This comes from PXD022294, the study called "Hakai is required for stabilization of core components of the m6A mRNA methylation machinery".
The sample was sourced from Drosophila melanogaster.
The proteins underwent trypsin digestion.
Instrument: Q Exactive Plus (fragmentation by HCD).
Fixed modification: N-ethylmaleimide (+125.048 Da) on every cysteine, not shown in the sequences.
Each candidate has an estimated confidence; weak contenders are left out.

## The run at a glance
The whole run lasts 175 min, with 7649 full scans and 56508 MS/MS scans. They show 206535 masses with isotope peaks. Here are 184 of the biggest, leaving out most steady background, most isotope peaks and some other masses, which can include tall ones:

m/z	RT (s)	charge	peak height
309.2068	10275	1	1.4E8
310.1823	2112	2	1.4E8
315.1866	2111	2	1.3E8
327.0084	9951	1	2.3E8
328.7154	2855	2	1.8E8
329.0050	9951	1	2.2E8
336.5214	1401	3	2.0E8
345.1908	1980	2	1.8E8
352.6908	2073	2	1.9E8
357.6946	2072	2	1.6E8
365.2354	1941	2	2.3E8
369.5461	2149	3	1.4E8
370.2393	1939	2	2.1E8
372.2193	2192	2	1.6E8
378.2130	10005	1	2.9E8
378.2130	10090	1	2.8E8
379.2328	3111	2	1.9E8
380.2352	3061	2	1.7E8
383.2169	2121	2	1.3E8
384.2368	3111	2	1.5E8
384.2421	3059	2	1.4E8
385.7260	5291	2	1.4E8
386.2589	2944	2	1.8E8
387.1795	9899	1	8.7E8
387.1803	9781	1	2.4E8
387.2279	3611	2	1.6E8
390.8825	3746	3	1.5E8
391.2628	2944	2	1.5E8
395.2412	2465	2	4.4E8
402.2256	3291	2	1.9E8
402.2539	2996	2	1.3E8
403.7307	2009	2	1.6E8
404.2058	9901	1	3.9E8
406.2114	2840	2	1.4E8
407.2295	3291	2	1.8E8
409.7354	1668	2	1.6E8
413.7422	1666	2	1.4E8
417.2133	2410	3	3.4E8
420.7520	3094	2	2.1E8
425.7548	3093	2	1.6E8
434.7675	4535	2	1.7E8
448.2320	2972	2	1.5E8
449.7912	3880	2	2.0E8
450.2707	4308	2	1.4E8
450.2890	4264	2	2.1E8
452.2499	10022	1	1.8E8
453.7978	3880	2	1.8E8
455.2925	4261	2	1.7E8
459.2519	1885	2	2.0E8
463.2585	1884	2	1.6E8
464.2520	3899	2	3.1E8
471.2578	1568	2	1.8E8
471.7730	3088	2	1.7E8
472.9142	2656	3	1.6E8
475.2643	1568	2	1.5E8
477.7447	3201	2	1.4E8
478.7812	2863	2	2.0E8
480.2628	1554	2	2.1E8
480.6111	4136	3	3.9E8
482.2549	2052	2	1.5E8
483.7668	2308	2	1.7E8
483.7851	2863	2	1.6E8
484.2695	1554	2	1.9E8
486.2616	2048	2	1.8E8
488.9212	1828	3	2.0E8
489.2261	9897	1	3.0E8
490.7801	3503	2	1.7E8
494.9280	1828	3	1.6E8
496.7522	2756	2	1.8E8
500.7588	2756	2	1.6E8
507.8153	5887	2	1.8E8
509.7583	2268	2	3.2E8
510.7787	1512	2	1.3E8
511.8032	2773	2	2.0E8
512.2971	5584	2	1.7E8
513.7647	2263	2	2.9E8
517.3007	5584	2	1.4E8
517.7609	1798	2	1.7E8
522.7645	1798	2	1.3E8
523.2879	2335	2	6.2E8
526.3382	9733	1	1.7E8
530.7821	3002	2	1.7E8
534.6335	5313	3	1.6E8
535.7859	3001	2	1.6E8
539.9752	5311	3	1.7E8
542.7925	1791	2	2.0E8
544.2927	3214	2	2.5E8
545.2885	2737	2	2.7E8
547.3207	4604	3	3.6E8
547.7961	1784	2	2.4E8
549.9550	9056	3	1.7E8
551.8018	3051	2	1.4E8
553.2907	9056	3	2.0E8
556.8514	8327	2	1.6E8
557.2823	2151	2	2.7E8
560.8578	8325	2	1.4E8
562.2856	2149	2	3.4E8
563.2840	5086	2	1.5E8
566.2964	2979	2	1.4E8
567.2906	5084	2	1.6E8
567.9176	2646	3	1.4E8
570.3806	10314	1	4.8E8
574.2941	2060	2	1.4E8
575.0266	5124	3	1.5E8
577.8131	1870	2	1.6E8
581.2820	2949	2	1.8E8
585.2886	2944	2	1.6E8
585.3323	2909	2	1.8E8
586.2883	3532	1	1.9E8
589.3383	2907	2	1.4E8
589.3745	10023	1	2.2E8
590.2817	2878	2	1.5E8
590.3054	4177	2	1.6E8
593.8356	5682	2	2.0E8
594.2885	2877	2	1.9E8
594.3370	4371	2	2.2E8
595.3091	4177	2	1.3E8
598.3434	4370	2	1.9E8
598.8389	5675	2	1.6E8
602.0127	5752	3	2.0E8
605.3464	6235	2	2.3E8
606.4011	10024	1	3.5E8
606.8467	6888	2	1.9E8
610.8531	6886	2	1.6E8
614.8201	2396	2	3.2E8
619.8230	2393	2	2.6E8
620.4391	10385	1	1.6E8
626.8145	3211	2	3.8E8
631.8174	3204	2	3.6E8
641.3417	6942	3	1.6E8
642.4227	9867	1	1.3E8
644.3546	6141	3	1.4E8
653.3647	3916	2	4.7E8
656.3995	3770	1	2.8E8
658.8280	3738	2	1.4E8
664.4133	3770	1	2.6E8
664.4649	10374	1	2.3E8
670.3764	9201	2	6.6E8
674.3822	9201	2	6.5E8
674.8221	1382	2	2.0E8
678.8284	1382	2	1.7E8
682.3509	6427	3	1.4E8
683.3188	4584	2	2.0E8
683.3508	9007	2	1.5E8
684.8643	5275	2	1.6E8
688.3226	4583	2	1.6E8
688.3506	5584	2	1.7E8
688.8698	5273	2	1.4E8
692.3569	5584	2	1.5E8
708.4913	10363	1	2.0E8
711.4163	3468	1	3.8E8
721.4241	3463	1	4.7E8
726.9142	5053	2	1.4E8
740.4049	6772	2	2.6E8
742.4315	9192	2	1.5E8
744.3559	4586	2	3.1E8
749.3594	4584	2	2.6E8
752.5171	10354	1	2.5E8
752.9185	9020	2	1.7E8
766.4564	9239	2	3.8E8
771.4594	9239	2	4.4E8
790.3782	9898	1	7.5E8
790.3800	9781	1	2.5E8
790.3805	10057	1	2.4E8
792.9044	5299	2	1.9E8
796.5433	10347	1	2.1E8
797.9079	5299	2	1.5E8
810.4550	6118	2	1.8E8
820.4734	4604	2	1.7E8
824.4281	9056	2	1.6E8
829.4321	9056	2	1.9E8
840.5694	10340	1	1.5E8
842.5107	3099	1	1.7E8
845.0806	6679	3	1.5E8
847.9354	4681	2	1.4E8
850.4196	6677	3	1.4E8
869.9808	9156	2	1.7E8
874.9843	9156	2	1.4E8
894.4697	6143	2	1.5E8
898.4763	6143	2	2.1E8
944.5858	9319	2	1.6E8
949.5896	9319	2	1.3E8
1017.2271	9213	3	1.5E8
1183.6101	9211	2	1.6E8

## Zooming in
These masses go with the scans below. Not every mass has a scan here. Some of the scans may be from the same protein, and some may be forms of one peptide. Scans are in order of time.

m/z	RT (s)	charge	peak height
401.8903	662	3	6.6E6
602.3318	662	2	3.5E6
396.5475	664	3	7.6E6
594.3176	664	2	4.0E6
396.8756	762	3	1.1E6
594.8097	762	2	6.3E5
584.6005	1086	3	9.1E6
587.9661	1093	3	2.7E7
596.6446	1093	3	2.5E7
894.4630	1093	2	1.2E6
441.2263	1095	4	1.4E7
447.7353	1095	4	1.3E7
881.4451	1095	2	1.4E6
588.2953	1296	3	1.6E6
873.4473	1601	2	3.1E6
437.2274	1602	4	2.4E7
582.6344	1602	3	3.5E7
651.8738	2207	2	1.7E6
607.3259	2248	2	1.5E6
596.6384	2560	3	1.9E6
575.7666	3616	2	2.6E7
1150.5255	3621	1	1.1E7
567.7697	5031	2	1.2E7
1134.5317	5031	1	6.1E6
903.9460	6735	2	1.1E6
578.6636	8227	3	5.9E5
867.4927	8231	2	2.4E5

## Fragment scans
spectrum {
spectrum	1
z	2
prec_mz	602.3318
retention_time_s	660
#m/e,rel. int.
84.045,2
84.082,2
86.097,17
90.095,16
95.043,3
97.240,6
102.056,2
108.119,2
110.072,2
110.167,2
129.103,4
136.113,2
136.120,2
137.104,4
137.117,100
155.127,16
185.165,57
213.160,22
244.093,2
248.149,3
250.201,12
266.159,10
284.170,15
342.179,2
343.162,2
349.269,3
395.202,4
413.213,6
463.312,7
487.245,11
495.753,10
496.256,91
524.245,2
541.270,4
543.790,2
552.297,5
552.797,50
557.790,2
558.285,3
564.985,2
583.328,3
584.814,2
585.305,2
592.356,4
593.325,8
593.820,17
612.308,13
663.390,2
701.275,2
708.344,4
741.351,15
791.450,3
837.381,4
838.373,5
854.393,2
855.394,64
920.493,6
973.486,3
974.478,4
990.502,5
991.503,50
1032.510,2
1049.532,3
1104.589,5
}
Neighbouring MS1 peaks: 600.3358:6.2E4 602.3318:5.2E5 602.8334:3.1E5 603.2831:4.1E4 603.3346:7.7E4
Likeliest peptide: VLK(+8)NEAQEEK(+8) 99%
Assignments: 137.117 y1-H2O, 496.256 y8^2, 855.394 y7, 185.165 a2, 991.503 y8, 552.797 y9^2, 213.160 b2, 593.820 prec-NH3^2, 86.097 immonium L/I, 155.127 y1, 284.170 y2, 741.351 y6, 612.308 y5, 250.201 int(LK(+8)), 266.159 y2-H2O, 593.325 prec-H2O^2, 463.312 b4, 920.493 b8, 413.213 y3, 838.373 y7-NH3, 1104.589 y9, 541.270 y4, 395.202 y3-H2O, 974.478 y8-NH3, 837.381 y7-H2O, 592.356 b5, 1049.532 b9, 349.269 b3, 791.450 b7, 973.486 y8-H2O, 543.790 y9-H2O^2, 663.390 b6, 102.056 immonium E, 524.245 y4-NH3, 244.093 int(NE), 1032.510 b9-NH3, 84.045 immonium E-H2O

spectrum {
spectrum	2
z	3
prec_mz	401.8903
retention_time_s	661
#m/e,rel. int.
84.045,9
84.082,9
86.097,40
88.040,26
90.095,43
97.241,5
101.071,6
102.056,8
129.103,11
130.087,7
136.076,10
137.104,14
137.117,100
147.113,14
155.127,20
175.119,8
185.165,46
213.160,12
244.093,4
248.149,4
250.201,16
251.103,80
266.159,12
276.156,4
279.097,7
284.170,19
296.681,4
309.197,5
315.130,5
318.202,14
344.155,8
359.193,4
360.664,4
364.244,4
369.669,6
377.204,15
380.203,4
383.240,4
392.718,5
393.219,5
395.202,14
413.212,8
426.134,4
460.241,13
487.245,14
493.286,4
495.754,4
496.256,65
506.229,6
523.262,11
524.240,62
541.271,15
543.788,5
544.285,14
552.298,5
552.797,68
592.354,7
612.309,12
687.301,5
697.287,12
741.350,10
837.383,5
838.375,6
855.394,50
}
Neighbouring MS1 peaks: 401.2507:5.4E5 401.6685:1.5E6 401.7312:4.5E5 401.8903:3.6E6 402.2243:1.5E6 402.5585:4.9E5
Same neutral mass as scan 1, at another charge and at about the same time. The peaks in common include scan 1's y2, y3, y4, y5, y6, y7, y8^2 and y9^2.
Likeliest peptide: VLK(+8)NEAQEEK(+8) 99%
Assignments: 137.117 y1-H2O, 552.797 y9^2, 496.256 y8^2, 524.240 y4-NH3, 855.394 y7, 185.165 a2, 86.097 immonium L/I, 155.127 y1, 284.170 y2, 250.201 int(LK(+8)), 541.271 y4, 487.245 y8-H2O^2, 544.285 y9-NH3^2, 395.202 y3-H2O, 612.309 y5, 213.160 b2, 266.159 y2-H2O, 523.262 y4-H2O, 741.350 y6, 84.045 immonium E-H2O, 413.212 y3, 102.056 immonium E, 592.354 b5, 838.375 y7-NH3, 101.071 immonium Q, 543.788 y9-H2O^2, 837.383 y7-H2O, 315.130 int(NEA), 493.286 int(LK(+8)NE), 244.093 int(NE), 364.244 int(LK(+8)N), 296.681 b5^2, 380.203 int(K(+8)NE)

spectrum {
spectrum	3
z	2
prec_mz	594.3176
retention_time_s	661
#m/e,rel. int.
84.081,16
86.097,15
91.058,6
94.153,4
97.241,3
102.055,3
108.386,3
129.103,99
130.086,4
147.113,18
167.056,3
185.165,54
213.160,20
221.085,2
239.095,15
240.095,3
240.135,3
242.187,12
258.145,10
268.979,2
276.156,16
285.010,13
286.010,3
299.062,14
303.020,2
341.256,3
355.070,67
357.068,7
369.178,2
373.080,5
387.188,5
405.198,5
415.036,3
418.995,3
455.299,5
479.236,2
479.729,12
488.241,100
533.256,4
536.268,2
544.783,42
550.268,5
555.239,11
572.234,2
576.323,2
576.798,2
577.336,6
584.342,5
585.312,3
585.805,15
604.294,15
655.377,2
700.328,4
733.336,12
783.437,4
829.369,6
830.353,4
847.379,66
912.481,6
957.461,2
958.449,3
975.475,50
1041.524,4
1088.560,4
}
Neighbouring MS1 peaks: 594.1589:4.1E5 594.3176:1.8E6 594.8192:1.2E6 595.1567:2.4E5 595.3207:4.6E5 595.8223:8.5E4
Compared with scan 1, this peptide measures about 16.03 Da lighter. Shared peaks include scan 1's b2. Shifted by that mass, divided by the ion's charge: that scan's y8 to 975.475, y8^2 to 488.241, y9 to 1088.560, y9^2 to 544.783.
Likeliest peptide: VLKNEAQEEK 99%
Assignments: 488.241 y8^2, 129.103 y1-H2O, 847.379 y7, 185.165 a2, 975.475 y8, 544.783 y9^2, 213.160 b2, 147.113 y1, 84.081 immonium K-NH3, 276.156 y2, 585.805 prec-NH3^2, 86.097 immonium L/I, 604.294 y5, 733.336 y6, 242.187 int(LK), 479.729 y8-NH3^2, 258.145 y2-H2O, 912.481 b8, 829.369 y7-H2O, 387.188 y3-H2O, 405.198 y3, 584.342 b5, 455.299 b4, 130.086 y1-NH3, 783.437 b7, 533.256 y4, 1088.560 y9, 1041.524 b9, 830.353 y7-NH3, 958.449 y8-NH3, 585.312 prec-H2O^2, 102.055 immonium E, 341.256 b3, 479.236 y8-H2O^2, 536.268 y9-NH3^2, 655.377 b6, 957.461 y8-H2O

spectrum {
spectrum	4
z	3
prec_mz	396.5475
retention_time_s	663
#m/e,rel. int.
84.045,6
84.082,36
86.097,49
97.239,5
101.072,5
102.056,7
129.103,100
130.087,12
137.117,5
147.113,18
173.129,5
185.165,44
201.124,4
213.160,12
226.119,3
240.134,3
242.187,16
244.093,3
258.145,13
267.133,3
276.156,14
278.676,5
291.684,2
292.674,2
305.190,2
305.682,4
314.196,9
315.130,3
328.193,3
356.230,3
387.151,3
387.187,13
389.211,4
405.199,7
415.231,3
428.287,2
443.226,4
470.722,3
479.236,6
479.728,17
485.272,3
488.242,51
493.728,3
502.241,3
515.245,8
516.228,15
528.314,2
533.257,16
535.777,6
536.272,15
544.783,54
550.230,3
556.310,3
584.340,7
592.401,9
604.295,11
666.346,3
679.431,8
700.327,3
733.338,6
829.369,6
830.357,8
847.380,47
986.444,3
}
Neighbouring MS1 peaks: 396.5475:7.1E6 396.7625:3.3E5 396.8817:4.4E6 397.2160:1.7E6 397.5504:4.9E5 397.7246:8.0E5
The same neutral mass as scan 3, at another charge and at about the same time. Recurring here: that scan's y2, y3, y4, y5, y6, y7, y8^2 and y9^2.
Likeliest peptide: VLKNEAQEEK 99%
Assignments: 129.103 y1-H2O, 544.783 y9^2, 488.242 y8^2, 86.097 immonium L/I, 847.380 y7, 185.165 a2, 84.082 immonium K-NH3, 147.113 y1, 479.728 y8-NH3^2, 242.187 int(LK), 533.257 y4, 516.228 y4-NH3, 536.272 y9-NH3^2, 276.156 y2, 387.187 y3-H2O, 258.145 y2-H2O, 130.087 y1-NH3, 213.160 b2, 604.295 y5, 830.357 y7-NH3, 515.245 y4-H2O, 584.340 b5, 102.056 immonium E, 405.199 y3, 84.045 immonium E-H2O, 479.236 y8-H2O^2, 829.369 y7-H2O, 733.338 y6, 535.777 y9-H2O^2, 101.072 immonium Q, 443.226 int(KNEA), 328.193 b6^2, 356.230 int(LKN), 244.093 int(NE), 485.272 int(LKNE), 267.133 y4^2, 315.130 int(NEA), 387.151 int(QEE), 292.674 b5^2

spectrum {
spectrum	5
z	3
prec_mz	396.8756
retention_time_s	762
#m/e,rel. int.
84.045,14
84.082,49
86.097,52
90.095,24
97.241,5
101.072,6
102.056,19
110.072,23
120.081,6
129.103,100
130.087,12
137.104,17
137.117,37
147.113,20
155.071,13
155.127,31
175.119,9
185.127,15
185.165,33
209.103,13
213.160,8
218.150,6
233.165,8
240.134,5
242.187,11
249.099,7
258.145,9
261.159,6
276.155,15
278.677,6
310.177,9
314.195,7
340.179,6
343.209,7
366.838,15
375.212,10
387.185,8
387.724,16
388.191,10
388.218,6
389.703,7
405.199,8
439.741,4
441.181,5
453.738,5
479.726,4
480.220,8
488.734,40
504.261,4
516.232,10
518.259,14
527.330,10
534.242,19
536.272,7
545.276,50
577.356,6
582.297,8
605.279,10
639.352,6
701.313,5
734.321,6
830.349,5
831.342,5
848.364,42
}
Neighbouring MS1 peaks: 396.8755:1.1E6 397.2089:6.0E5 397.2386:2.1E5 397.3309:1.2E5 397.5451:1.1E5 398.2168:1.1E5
Relative to scan 4, this peptide measures about 0.98 Da heavier. Recurring here: that scan's b2, y1, y2 and y3. Shifted by that mass, divided by the ion's charge: scan 4's y4 to 534.242, y5 to 605.279, y6 to 734.321, y7 to 848.364, y8^2 to 488.734.
Likeliest peptide: VLKNEAQ(deam)EEK 99%
Assignments: 129.103 y1-H2O, 86.097 immonium L/I, 545.276 y9^2, 84.082 immonium K-NH3, 848.364 y7, 488.734 y8^2, 185.165 a2, 147.113 y1, 534.242 y4, 102.056 immonium E, 276.155 y2, 84.045 immonium E-H2O, 130.087 y1-NH3, 516.232 y4-H2O, 605.279 y5, 258.145 y2-H2O, 213.160 b2, 405.199 y3, 387.185 y3-H2O, 480.220 y8-NH3^2, 536.272 y9-H2O^2, 734.321 y6, 830.349 y7-H2O, 831.342 y7-NH3, 479.726 y8-H2O^2

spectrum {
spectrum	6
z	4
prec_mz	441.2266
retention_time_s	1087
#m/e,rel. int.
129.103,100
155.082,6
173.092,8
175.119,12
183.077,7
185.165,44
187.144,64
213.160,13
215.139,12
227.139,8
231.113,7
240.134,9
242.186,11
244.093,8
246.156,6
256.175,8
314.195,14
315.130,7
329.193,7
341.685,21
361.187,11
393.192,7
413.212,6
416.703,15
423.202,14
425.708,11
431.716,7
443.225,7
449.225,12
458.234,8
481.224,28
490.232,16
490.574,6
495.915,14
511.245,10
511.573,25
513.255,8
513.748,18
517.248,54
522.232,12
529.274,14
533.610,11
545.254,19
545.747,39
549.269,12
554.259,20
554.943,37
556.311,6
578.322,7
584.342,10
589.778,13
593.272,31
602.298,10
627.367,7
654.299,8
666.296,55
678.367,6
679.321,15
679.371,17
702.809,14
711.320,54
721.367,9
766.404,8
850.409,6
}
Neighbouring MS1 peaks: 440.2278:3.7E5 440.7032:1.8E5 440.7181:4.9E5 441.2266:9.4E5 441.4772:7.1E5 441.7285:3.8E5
Against scan 4, the neutral mass is about 574.26 Da heavier. The peaks in common include that scan's b2 and b5. Shifted by that mass, divided by the ion's charge: that scan's y1 to 721.367 (y6 here), y2 to 850.409 (y7 here), y4^2 to 554.259 (y9^2 here).
Likeliest peptide: VLKNEAQEEKAEM(ox)AR 99%
Assignments: 711.320 y12^2, 517.248 y13^3, 185.165 a2, 545.747 y9-NH3^2, 554.943 y14^3, 593.272 y5, 481.224 y8-H2O^2, 554.259 y9^2, 545.254 y9-H2O^2, 490.232 y8^2, 679.321 y12-CH4SO^2, 416.703 y7-H2O^2, 702.809 y12-NH3^2, 529.274 y5-CH4SO, 589.778 y10^2, 213.160 b2, 522.232 y4, 175.119 y1, 242.186 int(LK), 425.708 y7^2, 361.187 y6^2, 584.342 b5, 721.367 y6, 766.404 b7-NH3, 244.093 int(NE), 654.299 y11^2, 458.234 y4-CH4SO, 393.192 y3, 315.130 int(NEA), 329.193 y3-CH4SO, 443.225 int(KNEA), 850.409 y7, 246.156 y2

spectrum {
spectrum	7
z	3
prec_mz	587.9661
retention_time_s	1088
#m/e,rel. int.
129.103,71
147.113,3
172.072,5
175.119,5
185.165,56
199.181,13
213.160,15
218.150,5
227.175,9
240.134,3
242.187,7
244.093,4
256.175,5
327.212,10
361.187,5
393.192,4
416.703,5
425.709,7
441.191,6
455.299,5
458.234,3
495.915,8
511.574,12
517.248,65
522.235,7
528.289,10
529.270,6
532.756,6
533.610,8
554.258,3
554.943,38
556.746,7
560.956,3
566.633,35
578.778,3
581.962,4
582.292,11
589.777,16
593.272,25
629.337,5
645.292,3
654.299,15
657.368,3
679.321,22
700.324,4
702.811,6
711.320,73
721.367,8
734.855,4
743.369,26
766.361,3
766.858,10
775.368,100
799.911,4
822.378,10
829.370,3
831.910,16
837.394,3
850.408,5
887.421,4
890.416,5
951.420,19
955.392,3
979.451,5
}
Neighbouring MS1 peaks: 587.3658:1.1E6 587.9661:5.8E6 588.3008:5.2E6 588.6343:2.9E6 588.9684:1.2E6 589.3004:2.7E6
Same neutral mass as scan 6, in a different charge state and at about the same time. The peaks in common include scan 6's y7, y7^2, y9^2, y10^2, y11^2, y12^2, y13^3 and y14^3.
Likeliest peptide: VLKNEAQEEKAEM(ox)AR 99%
Assignments: 775.368 y13^2, 711.320 y12^2, 517.248 y13^3, 185.165 a2, 554.943 y14^3, 566.633 prec-CH4SO^3, 743.369 y13-CH4SO^2, 593.272 y5, 679.321 y12-CH4SO^2, 831.910 y14^2, 589.777 y10^2, 213.160 b2, 654.299 y11^2, 582.292 prec-NH3^3, 766.858 y13-NH3^2, 721.367 y6, 522.235 y4, 242.187 int(LK), 425.709 y7^2, 702.811 y12-NH3^2, 529.270 y5-CH4SO, 361.187 y6^2, 850.408 y7, 175.119 y1, 455.299 b4, 416.703 y7-H2O^2, 979.451 y8, 799.911 y14-CH4SO^2, 581.962 prec-H2O^3, 393.192 y3, 244.093 int(NE), 554.258 y9^2, 657.368 y6-CH4SO, 645.292 y11-H2O^2, 458.234 y4-CH4SO, 766.361 y13-H2O^2

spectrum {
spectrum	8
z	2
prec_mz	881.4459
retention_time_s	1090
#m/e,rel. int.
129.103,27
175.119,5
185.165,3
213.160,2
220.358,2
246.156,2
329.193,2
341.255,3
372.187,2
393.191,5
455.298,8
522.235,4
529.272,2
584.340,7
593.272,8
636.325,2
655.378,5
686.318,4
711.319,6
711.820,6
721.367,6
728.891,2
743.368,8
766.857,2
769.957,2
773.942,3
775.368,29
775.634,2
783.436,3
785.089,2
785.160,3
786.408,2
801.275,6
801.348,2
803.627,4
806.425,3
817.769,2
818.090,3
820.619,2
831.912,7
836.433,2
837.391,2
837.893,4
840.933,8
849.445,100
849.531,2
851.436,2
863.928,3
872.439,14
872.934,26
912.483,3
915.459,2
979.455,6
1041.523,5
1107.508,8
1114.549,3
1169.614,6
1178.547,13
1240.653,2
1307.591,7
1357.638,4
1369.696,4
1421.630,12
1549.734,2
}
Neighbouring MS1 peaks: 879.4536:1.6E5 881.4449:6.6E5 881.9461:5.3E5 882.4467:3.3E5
Same neutral mass as scan 6, in a different charge state and at about the same time. Recurring here: scan 6's b5, y1, y2, y3, y4, y5, y6 and y12^2.
Likeliest peptide: VLKNEAQEEKAEM(ox)AR 99%
Assignments: 849.445 prec-CH4SO^2, 775.368 y13^2, 872.934 prec-NH3^2, 872.439 prec-H2O^2, 1178.547 y10, 1421.630 y12, 593.272 y5, 743.368 y13-CH4SO^2, 1107.508 y9, 455.298 b4, 831.912 y14^2, 1307.591 y11, 584.340 b5, 721.367 y6, 711.820 y12^2 isotope, 1169.614 b10, 711.319 y12^2, 979.455 y8, 655.378 b6, 175.119 y1, 1041.523 b9, 393.191 y3, 522.235 y4, 1357.638 y12-CH4SO, 1369.696 b12, 341.255 b3, 1114.549 y10-CH4SO, 783.436 b7, 185.165 a2, 912.483 b8, 766.857 y13-NH3^2, 246.156 y2, 1549.734 y13, 372.187 int(KNE), 915.459 y8-CH4SO, 529.272 y5-CH4SO, 786.408 y7-CH4SO, 1240.653 b11, 213.160 b2, 329.193 y3-CH4SO

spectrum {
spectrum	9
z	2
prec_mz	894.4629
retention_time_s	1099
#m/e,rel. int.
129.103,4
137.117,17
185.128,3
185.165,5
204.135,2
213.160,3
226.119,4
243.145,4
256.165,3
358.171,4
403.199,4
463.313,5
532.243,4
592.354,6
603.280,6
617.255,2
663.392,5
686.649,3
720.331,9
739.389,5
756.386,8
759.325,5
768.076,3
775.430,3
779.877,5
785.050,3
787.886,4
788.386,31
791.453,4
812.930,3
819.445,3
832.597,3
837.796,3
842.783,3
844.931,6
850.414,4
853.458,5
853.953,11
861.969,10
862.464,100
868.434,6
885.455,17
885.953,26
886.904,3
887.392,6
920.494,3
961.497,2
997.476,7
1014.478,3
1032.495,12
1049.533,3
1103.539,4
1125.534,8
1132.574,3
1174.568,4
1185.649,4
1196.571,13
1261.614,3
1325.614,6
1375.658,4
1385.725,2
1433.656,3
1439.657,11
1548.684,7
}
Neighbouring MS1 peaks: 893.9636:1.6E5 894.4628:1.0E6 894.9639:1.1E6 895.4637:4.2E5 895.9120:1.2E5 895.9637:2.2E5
Relative to scan 8, this peptide measures about 26.03 Da heavier. Shared peaks include scan 8's b2. Shifted by that mass, divided by the ion's charge: scan 8's y13^2 to 788.386, y14^2 to 844.931.
Likeliest peptide: VLK(+8)NEAQEEK(+8)AEM(ox)AR(+10) 99%
Assignments: 862.464 prec-CH4SO^2, 788.386 y13^2, 885.953 prec-NH3^2, 885.455 prec-H2O^2, 1196.571 y10, 1439.657 y12, 720.331 y12^2, 1125.534 y9, 756.386 y13-CH4SO^2, 997.476 y8, 868.434 y7, 1325.614 y11, 592.354 b5, 603.280 y5, 844.931 y14^2, 663.392 b6, 739.389 y6, 779.877 y13-NH3^2, 463.313 b4, 185.165 a2, 1375.658 y12-CH4SO, 403.199 y3, 1185.649 b10, 850.414 y7-H2O, 532.243 y4, 791.453 b7, 812.930 y14-CH4SO^2, 920.494 b8, 1132.574 y10-CH4SO, 185.128 y1, 213.160 b2, 1049.533 b9, 256.165 y2, 1261.614 y11-CH4SO, 1385.725 b12

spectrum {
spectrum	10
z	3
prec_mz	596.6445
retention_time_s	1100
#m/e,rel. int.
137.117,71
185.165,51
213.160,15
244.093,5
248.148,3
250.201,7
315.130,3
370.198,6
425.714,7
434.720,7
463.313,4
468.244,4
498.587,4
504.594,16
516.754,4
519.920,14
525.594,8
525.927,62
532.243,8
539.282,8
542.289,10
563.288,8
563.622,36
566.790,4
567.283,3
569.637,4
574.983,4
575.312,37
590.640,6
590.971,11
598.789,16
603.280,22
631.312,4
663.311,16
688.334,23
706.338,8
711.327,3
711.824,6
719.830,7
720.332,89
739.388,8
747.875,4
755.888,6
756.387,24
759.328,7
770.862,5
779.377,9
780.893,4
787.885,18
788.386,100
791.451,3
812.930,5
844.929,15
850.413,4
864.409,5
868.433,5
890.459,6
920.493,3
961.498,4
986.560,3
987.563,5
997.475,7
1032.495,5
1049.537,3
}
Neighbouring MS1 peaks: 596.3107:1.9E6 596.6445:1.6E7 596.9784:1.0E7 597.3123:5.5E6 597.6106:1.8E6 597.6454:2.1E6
Same neutral mass as scan 9, at another charge and at about the same time. Recurring here: scan 9's y4, y5, y6, y7, y8, y12^2, y13^2 and y14^2.
Likeliest peptide: VLK(+8)NEAQEEK(+8)AEM(ox)AR(+10) 99%
Assignments: 788.386 y13^2, 720.332 y12^2, 525.927 y13^3, 185.165 a2, 575.312 prec-CH4SO^3, 563.622 y14^3, 756.387 y13-CH4SO^2, 688.334 y12-CH4SO^2, 603.280 y5, 598.789 y10^2, 663.311 y11^2, 213.160 b2, 844.929 y14^2, 590.971 prec-NH3^3, 779.377 y13-H2O^2, 539.282 y5-CH4SO, 532.243 y4, 739.388 y6, 997.475 y8, 434.720 y7^2, 425.714 y7-H2O^2, 250.201 int(LK(+8)), 711.824 y12-NH3^2, 370.198 y6^2, 590.640 prec-H2O^3, 868.433 y7, 244.093 int(NE), 812.930 y14-CH4SO^2, 463.313 b4, 516.754 b9-NH3^2, 468.244 y4-CH4SO, 566.790 y10-CH4SO^2, 850.413 y7-H2O, 631.312 y11-CH4SO^2, 1049.537 b9, 920.493 b8, 315.130 int(NEA), 711.327 y12-H2O^2, 791.451 b7

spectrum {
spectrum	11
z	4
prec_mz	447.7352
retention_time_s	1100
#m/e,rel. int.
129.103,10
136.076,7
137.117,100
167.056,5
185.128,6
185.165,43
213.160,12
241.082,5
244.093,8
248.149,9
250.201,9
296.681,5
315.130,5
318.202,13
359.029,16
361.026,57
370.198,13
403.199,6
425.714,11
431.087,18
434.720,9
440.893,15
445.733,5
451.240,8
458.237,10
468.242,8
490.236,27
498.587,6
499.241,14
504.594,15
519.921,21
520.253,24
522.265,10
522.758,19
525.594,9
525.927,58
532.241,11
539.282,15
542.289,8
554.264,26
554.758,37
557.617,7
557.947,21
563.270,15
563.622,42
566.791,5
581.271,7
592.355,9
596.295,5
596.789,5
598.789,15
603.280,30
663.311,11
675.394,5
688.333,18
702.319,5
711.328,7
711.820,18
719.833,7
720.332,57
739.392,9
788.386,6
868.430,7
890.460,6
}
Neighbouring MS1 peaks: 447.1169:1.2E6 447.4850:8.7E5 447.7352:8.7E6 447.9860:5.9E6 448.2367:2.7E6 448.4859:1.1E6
The same neutral mass as scan 10, in a different charge state and at about the same time. Shared peaks include that scan's y7, y7^2, y10^2, y11^2, y12^2, y13^2, y13^3 and y14^3.
Likeliest peptide: VLK(+8)NEAQEEK(+8)AEM(ox)AR(+10) 99%
Assignments: 525.927 y13^3, 720.332 y12^2, 185.165 a2, 563.622 y14^3, 554.758 y9-NH3^2, 603.280 y5, 490.236 y8-H2O^2, 554.264 y9-H2O^2, 711.820 y12-NH3^2, 688.333 y12-CH4SO^2, 598.789 y10^2, 539.282 y5-CH4SO, 563.270 y9^2, 499.241 y8^2, 370.198 y6^2, 213.160 b2, 532.241 y4, 663.311 y11^2, 425.714 y7-H2O^2, 434.720 y7^2, 250.201 int(LK(+8)), 739.392 y6, 592.355 b5, 244.093 int(NE), 451.240 int(K(+8)NEA), 468.242 y4-CH4SO, 711.328 y12-H2O^2, 868.430 y7, 185.128 y1, 403.199 y3, 788.386 y13^2, 675.394 y6-CH4SO, 315.130 int(NEA), 296.681 b5^2, 566.791 y10-CH4SO^2

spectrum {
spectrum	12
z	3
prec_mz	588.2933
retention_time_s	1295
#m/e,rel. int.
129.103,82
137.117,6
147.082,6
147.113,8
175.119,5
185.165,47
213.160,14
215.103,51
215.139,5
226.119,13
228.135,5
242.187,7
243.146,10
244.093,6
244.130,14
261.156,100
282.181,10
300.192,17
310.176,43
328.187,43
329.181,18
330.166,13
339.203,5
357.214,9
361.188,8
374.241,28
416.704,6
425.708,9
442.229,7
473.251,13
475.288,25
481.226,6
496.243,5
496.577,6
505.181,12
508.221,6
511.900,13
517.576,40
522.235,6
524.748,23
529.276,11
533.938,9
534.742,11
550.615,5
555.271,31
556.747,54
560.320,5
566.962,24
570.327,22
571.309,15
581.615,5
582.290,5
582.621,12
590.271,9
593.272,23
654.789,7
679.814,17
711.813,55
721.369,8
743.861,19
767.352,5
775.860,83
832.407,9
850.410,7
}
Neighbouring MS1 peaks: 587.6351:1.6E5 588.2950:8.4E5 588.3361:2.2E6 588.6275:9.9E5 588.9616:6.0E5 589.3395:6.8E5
Against scan 6, this peptide measures about 0.98 Da heavier. The peaks in common include scan 6's b2, y1, y4, y5, y6, y6^2, y7 and y7^2. Shifted by that mass, divided by the ion's charge: that scan's y10^2 to 590.271, y11^2 to 654.789, y12^2 to 711.813, y13^3 to 517.576, y14^3 to 555.271.
Likeliest peptide: VLKNEAQ(deam)EEKAEM(ox)AR 90%
Assignments: 775.860 y13^2, 711.813 y12^2, 185.165 a2, 517.576 y13^3, 555.271 y14^3, 566.962 prec-CH4SO^3, 593.272 y5, 743.861 y13-CH4SO^2, 329.181 int(EKA), 679.814 y12-CH4SO^2, 213.160 b2, 582.621 prec-NH3^3, 529.276 y5-CH4SO, 832.407 y14^2, 590.271 y10^2, 425.708 y7^2, 361.188 y6^2, 721.369 y6, 654.789 y11^2, 850.410 y7, 481.226 y8-H2O^2, 522.235 y4, 416.704 y7-H2O^2, 767.352 y13-NH3^2, 175.119 y1, 582.290 prec-H2O^3

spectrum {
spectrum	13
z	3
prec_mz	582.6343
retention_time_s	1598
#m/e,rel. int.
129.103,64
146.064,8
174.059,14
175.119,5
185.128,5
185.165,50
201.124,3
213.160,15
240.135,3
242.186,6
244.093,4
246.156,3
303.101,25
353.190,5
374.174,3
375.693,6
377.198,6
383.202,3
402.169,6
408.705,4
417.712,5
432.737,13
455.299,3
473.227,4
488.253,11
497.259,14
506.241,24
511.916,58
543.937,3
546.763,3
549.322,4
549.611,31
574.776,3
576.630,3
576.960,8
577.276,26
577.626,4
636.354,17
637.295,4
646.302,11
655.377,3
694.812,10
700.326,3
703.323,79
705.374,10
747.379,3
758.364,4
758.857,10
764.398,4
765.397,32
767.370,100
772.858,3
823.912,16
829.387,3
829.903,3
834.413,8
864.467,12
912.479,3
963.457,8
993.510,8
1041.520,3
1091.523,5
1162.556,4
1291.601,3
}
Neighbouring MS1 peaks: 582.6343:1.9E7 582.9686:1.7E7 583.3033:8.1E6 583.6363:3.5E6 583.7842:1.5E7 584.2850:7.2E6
Compared with scan 7, this peptide measures about 16.00 Da lighter. Shared peaks include scan 7's b2, b4 and y1. Moved by the same mass, divided by the ion's charge: that scan's y3 to 377.198, y4 to 506.241, y5 to 577.276, y6 to 705.374, y6^2 to 353.190.
Likeliest peptide: VLKNEAQEEKAEMAR 99%
Assignments: 767.370 y13^2, 703.323 y12^2, 511.916 y13^3, 185.165 a2, 549.611 y14^3, 577.276 y5, 506.241 y4, 823.912 y14^2, 213.160 b2, 646.302 y11^2, 694.812 y12-NH3^2, 758.857 y13-NH3^2, 705.374 y6, 963.457 y8, 576.960 prec-NH3^3, 834.413 y7, 377.198 y3, 242.186 int(LK), 1091.523 y9, 175.119 y1, 353.190 y6^2, 417.712 y7^2, 244.093 int(NE), 1162.556 y10, 758.364 y13-H2O^2, 473.227 y8-H2O^2, 408.705 y7-H2O^2, 637.295 y11-H2O^2, 455.299 b4, 912.479 b8, 246.156 y2, 1041.520 b9, 655.377 b6, 576.630 prec-H2O^3, 1291.601 y11

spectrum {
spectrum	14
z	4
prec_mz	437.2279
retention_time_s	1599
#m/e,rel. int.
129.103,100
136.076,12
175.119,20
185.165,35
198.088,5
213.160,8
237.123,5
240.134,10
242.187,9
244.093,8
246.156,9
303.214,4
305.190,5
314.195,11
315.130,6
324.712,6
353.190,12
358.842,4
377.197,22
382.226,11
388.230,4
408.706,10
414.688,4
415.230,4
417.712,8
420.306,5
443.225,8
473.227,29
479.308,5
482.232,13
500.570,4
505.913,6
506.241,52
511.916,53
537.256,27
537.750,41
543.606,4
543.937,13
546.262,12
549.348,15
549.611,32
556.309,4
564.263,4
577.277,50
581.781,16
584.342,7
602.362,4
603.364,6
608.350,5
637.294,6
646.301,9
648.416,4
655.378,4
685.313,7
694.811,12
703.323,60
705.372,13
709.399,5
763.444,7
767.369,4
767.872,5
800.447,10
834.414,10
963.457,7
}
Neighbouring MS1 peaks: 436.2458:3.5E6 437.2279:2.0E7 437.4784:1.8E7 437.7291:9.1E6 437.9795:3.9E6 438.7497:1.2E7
The same neutral mass as scan 13, at another charge and at about the same time. Recurring here: scan 13's y7, y7^2, y8, y11^2, y12^2, y13^2, y13^3 and y14^3.
Likeliest peptide: VLKNEAQEEKAEMAR 99%
Assignments: 703.323 y12^2, 511.916 y13^3, 506.241 y4, 577.277 y5, 537.750 y9-NH3^2, 185.165 a2, 549.611 y14^3, 473.227 y8-H2O^2, 537.256 y9-H2O^2, 377.197 y3, 175.119 y1, 581.781 y10^2, 705.372 y6, 482.232 y8^2, 694.811 y12-NH3^2, 546.262 y9^2, 353.190 y6^2, 408.706 y7-H2O^2, 834.414 y7, 646.301 y11^2, 246.156 y2, 242.187 int(LK), 417.712 y7^2, 213.160 b2, 244.093 int(NE), 443.225 int(KNEA), 584.342 b5, 963.457 y8, 315.130 int(NEA), 637.294 y11-H2O^2, 767.872 y13^2 isotope, 767.369 y13^2, 655.378 b6

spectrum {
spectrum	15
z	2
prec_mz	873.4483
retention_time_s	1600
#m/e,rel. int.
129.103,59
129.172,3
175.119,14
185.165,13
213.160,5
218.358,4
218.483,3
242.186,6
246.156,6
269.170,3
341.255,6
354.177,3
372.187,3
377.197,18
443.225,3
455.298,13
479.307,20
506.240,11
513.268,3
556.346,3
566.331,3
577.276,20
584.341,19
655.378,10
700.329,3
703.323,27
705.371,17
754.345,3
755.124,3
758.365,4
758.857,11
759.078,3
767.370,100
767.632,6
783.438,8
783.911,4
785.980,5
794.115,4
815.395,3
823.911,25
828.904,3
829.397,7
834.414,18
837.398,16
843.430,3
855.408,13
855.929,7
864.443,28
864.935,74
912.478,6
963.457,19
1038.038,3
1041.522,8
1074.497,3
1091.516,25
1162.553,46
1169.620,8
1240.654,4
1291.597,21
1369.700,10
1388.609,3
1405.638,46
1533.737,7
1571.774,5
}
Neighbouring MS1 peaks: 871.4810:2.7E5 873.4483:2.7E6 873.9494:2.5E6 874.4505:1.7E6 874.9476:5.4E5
Same neutral mass as scan 14, at another charge and at about the same time. Shared peaks include that scan's y3, y4, y5, y6, y7, y8, y12^2 and y13^2.
Likeliest peptide: VLKNEAQEEKAEMAR 99%
Assignments: 767.370 y13^2, 864.935 prec-NH3^2, 1162.553 y10, 1405.638 y12, 864.443 prec-H2O^2, 703.323 y12^2, 823.911 y14^2, 1091.516 y9, 1291.597 y11, 577.276 y5, 584.341 b5, 963.457 y8, 377.197 y3, 834.414 y7, 705.371 y6, 175.119 y1, 455.298 b4, 185.165 a2, 506.240 y4, 758.857 y13-NH3^2, 655.378 b6, 1369.700 b12, 783.438 b7, 1169.620 b10, 1041.522 b9, 1533.737 y13, 912.478 b8, 242.186 int(LK), 246.156 y2, 341.255 b3, 1571.774 b14, 213.160 b2, 1240.654 b11, 758.365 y13-H2O^2, 1388.609 y12-NH3, 815.395 y14-NH3^2, 372.187 int(KNE), 443.225 int(KNEA), 1074.497 y9-NH3, 556.346 a5, 354.177 int(KNE-H2O), 566.331 b5-H2O

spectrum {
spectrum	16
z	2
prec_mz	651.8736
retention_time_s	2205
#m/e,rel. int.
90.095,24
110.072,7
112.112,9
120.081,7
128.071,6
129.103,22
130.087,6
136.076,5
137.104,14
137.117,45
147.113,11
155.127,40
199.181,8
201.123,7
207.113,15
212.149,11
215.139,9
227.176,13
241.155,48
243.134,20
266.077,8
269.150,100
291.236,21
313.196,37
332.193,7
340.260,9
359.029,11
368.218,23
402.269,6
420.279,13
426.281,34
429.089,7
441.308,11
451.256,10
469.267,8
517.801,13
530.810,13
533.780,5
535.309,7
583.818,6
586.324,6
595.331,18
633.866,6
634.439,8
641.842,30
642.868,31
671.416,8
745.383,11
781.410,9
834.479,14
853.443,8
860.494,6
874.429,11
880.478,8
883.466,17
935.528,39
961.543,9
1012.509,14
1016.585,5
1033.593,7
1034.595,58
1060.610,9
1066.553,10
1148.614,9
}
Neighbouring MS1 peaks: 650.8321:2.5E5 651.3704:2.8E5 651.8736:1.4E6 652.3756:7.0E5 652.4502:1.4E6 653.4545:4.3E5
Likeliest peptide: no reliable match

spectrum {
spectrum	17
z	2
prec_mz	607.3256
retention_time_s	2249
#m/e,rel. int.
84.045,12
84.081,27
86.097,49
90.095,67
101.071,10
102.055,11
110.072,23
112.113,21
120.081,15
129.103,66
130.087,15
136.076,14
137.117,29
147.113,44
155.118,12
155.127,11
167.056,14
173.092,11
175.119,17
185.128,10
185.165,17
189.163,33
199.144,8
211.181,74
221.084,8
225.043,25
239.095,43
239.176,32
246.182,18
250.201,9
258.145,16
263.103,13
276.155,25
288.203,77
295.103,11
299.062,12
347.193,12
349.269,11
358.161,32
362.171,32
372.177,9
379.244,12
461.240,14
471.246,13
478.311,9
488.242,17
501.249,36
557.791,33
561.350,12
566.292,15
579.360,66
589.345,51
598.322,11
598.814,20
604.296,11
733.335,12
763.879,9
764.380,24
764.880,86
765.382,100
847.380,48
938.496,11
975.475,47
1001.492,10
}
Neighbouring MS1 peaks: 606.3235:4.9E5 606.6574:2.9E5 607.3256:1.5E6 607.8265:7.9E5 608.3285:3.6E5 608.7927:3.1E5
Likeliest peptide: (+26)-VLKNEAQEEK 40%; or something unlisted 60%
Assignments: 211.181 a2, 129.103 y1-H2O, 86.097 immonium L/I, 847.380 y7, 975.475 y8, 147.113 y1, 239.176 b2, 84.081 immonium K-NH3, 276.155 y2, 598.814 prec-NH3^2, 488.242 y8^2, 258.145 y2-H2O, 130.087 y1-NH3, 461.240 b8-NH3^2, 84.045 immonium E-H2O, 733.335 y6, 938.496 b8, 598.322 prec-H2O^2, 604.296 y5, 102.055 immonium E, 101.071 immonium Q

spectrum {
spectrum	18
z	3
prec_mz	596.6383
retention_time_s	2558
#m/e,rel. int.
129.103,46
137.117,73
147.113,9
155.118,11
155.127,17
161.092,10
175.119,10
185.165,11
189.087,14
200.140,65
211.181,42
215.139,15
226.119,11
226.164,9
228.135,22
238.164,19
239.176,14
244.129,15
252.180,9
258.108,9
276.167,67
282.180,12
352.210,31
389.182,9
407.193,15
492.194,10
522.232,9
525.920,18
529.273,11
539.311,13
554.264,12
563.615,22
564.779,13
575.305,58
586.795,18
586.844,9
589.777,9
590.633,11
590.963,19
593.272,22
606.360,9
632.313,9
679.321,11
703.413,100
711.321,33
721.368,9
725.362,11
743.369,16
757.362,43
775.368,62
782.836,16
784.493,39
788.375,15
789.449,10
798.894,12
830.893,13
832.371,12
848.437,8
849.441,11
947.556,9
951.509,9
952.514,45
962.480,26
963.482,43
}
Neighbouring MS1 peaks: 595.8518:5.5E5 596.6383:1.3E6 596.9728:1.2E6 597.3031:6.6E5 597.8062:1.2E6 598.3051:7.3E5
Compared with scan 6, this peptide measures about 26.02 Da heavier. Recurring here: that scan's y1, y4, y5, y6, y9^2, y10^2 and y12^2. Shifted by that mass: that scan's b2 to 239.176.
Likeliest peptide: (+26)-VLKNEAQEEKAEM(ox)AR 70%; or something unlisted 30%
Assignments: 775.368 y13^2, 575.305 prec-CH4SO^3, 211.181 a2, 711.321 y12^2, 593.272 y5, 590.963 prec-NH3^3, 743.369 y13-CH4SO^2, 239.176 b2, 554.264 y9^2, 679.321 y12-CH4SO^2, 590.633 prec-H2O^3, 529.273 y5-CH4SO, 175.119 y1, 522.232 y4, 721.368 y6, 589.777 y10^2

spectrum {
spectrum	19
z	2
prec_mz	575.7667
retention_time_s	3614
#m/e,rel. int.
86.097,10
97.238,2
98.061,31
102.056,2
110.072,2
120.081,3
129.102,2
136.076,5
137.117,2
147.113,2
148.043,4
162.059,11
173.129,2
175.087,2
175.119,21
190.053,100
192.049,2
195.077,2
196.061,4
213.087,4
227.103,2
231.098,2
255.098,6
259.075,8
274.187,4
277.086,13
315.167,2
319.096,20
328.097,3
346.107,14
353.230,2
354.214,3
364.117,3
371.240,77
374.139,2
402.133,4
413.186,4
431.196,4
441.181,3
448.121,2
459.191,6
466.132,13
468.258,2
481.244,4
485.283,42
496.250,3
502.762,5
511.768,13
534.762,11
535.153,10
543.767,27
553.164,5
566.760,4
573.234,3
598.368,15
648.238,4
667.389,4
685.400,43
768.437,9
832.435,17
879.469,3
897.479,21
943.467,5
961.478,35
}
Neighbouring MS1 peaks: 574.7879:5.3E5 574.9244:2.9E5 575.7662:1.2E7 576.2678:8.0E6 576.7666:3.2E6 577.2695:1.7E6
Likeliest peptide: (ac)-M(ox)EM(ox)SLNPVR 99%
Assignments: 190.053 b1, 371.240 y3, 685.400 y6, 485.283 y4, 961.478 y8, 543.767 prec-CH4SO^2, 175.119 y1, 897.479 y8-CH4SO, 319.096 b2, 832.435 y7, 598.368 y5, 346.107 int(EM(ox)S-H2O), 277.086 int(EM(ox)), 466.132 b3, 162.059 a1, 86.097 immonium L/I, 535.153 b4-H2O, 768.437 y7-CH4SO, 259.075 int(EM(ox)-H2O), 255.098 b2-CH4SO, 943.467 y8-H2O, 553.164 b4, 402.133 b3-CH4SO, 566.760 prec-H2O^2, 274.187 y2, 667.389 y6-H2O, 648.238 b5-H2O, 481.244 y8^2, 364.117 int(EM(ox)S), 354.214 y3-NH3, 315.167 int(SLN), 468.258 y4-NH3, 102.056 immonium E, 448.121 b3-H2O, 353.230 y3-H2O

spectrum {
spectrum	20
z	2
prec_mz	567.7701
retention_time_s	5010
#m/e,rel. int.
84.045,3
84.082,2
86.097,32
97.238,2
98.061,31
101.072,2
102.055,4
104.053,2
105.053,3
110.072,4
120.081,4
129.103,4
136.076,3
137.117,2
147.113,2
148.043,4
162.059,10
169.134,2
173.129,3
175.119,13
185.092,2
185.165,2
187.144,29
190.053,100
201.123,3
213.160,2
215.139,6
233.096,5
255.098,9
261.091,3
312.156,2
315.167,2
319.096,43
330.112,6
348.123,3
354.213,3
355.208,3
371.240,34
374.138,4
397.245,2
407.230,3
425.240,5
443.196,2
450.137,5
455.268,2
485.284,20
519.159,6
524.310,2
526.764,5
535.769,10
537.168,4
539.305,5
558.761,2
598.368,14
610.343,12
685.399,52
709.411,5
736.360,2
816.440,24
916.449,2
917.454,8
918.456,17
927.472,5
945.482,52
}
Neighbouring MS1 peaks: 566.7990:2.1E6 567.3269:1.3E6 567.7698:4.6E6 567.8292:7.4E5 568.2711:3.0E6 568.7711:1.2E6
Compared with scan 19, the neutral mass is about 15.99 Da lighter. The peaks in common include that scan's b1, b2, y1, y3, y4, y5 and y6. Shifted by that mass: that scan's b3 to 450.137, b4 to 537.168, y7 to 816.440, y8 to 945.482.
Likeliest peptide: (ac)-M(ox)EMSLNPVR 99%
Assignments: 190.053 b1, 685.399 y6, 945.482 y8, 319.096 b2, 371.240 y3, 86.097 immonium L/I, 816.440 y7, 485.284 y4, 598.368 y5, 175.119 y1, 535.769 prec-CH4SO^2, 162.059 a1, 255.098 b2-CH4SO, 519.159 b4-H2O, 330.112 int(EMS-H2O), 450.137 b3, 927.472 y8-H2O, 233.096 int(EM-CO), 102.055 immonium E, 537.168 b4, 201.123 int(SL), 84.045 immonium E-H2O, 173.129 int(SL-CO), 261.091 int(EM), 348.123 int(EMS), 354.213 y3-NH3, 104.053 immonium M, 558.761 prec-H2O^2, 315.167 int(SLN)

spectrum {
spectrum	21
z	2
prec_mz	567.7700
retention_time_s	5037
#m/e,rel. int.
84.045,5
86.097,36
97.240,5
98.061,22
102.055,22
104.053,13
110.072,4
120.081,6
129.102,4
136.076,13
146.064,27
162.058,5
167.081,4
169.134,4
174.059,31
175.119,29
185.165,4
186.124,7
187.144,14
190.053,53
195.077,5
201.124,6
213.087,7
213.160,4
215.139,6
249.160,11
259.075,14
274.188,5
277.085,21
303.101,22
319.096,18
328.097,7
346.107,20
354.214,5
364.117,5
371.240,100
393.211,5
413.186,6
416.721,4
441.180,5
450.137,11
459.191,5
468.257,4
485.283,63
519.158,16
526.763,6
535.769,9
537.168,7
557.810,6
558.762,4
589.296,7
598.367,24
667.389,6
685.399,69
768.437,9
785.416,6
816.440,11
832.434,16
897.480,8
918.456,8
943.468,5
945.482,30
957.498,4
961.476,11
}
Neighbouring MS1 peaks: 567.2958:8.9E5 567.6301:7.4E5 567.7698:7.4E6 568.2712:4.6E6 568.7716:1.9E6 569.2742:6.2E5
Same precursor as scan 20 and at about the same time. A modification may sit on another residue here, which would move the fragments between the two sites. The peaks in common include that scan's b3, b4, y1, y3, y4, y5 and y6.
Likeliest peptide: (ac)-MEM(ox)SLNPVR 95%
Assignments: 371.240 y3, 685.399 y6, 485.283 y4, 86.097 immonium L/I, 174.059 b1, 175.119 y1, 146.064 a1, 598.367 y5, 102.055 immonium E, 303.101 b2, 277.085 int(EM(ox)), 346.107 int(EM(ox)S-H2O), 832.434 y7, 519.158 b4-H2O, 259.075 int(EM(ox)-H2O), 104.053 immonium M, 961.476 y8, 450.137 b3, 768.437 y7-CH4SO, 535.769 prec-CH4SO^2, 897.480 y8-CH4SO, 537.168 b4, 201.124 int(SL), 667.389 y6-H2O, 274.188 y2, 943.468 y8-H2O, 354.214 y3-NH3, 364.117 int(EM(ox)S), 84.045 immonium E-H2O, 468.257 y4-NH3, 416.721 y7^2, 558.762 prec-H2O^2

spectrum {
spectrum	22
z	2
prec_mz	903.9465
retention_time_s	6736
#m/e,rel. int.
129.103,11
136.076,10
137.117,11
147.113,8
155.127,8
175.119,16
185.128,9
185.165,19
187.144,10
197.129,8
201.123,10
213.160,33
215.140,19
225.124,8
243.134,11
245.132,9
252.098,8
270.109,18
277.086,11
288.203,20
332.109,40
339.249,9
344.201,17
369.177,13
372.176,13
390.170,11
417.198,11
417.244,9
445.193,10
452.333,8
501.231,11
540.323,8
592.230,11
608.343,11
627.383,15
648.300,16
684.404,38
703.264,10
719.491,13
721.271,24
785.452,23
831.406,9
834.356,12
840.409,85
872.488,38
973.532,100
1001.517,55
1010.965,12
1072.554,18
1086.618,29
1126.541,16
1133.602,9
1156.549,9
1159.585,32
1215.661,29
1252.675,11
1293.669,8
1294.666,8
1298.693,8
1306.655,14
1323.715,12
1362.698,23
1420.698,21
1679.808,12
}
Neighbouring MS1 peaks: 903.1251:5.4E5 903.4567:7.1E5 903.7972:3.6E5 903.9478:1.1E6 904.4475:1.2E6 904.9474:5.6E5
Likeliest peptide: TDDIM(ox)EITSTGPLEIR 99%
Assignments: 973.532 y9, 332.109 b3, 872.488 y8, 684.404 y6, 1215.661 y11, 1086.618 y10, 721.271 b6, 1362.698 y12, 785.452 y7, 288.203 y2, 175.119 y1, 627.383 y5, 834.356 b7, 390.170 int(IM(ox)E), 592.230 b5, 417.198 a4, 703.264 b6-H2O, 445.193 b4, 417.244 y3, 1298.693 y12-CH4SO

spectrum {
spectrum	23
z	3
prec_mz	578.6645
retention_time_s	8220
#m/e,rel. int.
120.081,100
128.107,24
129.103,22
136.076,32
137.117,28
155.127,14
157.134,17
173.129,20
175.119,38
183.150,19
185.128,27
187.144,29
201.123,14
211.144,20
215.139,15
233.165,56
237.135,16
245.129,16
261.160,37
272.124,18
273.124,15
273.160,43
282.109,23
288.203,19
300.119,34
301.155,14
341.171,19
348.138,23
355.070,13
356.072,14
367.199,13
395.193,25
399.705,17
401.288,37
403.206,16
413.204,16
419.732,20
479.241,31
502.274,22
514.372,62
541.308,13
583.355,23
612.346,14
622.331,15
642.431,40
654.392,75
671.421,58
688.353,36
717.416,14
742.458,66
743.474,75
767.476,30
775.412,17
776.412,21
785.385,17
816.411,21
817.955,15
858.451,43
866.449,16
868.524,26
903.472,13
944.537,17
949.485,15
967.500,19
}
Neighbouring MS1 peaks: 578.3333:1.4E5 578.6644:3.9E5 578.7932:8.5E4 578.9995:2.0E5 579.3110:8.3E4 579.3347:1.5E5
Likeliest peptide: VGDVK(+8)DPFTIAESVLK(+8) 99%
Assignments: 120.081 immonium F, 654.392 y6, 767.476 y7, 137.117 y1-H2O, 868.524 y8, 583.355 y5, 129.103 a2, 967.500 b9, 272.124 b3, 866.449 b8, 622.331 b6, 949.485 b9-H2O, 817.955 y15^2, 155.127 y1

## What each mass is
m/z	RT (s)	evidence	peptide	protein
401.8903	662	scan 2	VLK(+8)NEAQEEK(+8)	CCT2
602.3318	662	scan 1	VLK(+8)NEAQEEK(+8)	CCT2
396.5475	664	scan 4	VLKNEAQEEK	CCT2
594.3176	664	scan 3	VLKNEAQEEK	CCT2
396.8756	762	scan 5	VLKNEAQ(deam)EEK	CCT2
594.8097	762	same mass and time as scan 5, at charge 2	VLKNEAQ(deam)EEK	CCT2
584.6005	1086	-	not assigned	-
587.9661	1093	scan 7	VLKNEAQEEKAEM(ox)AR	CCT2
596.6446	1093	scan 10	VLK(+8)NEAQEEK(+8)AEM(ox)AR(+10)	CCT2
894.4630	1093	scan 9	VLK(+8)NEAQEEK(+8)AEM(ox)AR(+10)	CCT2
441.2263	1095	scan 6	VLKNEAQEEKAEM(ox)AR	CCT2
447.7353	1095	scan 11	VLK(+8)NEAQEEK(+8)AEM(ox)AR(+10)	CCT2
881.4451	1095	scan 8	VLKNEAQEEKAEM(ox)AR	CCT2
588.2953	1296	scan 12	VLKNEAQ(deam)EEKAEM(ox)AR	CCT2
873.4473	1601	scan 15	VLKNEAQEEKAEMAR	CCT2
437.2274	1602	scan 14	VLKNEAQEEKAEMAR	CCT2
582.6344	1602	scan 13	VLKNEAQEEKAEMAR	CCT2
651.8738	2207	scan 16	not assigned	-
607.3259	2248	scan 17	(+26)-VLKNEAQEEK (only a guess)	CCT2, if the peptide is right
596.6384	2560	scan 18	(+26)-VLKNEAQEEKAEM(ox)AR (uncertain)	CCT2, if the peptide is right
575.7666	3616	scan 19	(ac)-M(ox)EM(ox)SLNPVR	CCT2
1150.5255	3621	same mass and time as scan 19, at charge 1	(ac)-M(ox)EM(ox)SLNPVR	CCT2
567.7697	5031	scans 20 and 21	(ac)-M(ox)EMSLNPVR	CCT2
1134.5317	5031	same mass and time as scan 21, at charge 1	(ac)-MEM(ox)SLNPVR	CCT2
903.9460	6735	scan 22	TDDIM(ox)EITSTGPLEIR	Ns1
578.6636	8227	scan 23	VGDVK(+8)DPFTIAESVLK(+8)	Ns1
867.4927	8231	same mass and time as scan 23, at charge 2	VGDVK(+8)DPFTIAESVLK(+8)	Ns1

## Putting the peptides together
- Scans 1, 2, 3, 4, 5, 6, 7, 8, 9, 10, 11, 12, 13, 14, 15, 19, 20 and 21: 3 peptides of T-complex protein 1 subunit beta (CCT2, Q9W392). These scans cover residues 1-24 of its 535 residues. Scans 17 and 18 may belong here too.
- Scans 22 and 23: 2 peptides of Guanine nucleotide-binding protein-like 3 homolog (Ns1, Q8MT06). These scans cover residues 341-356 and 462-477 of its 581 residues.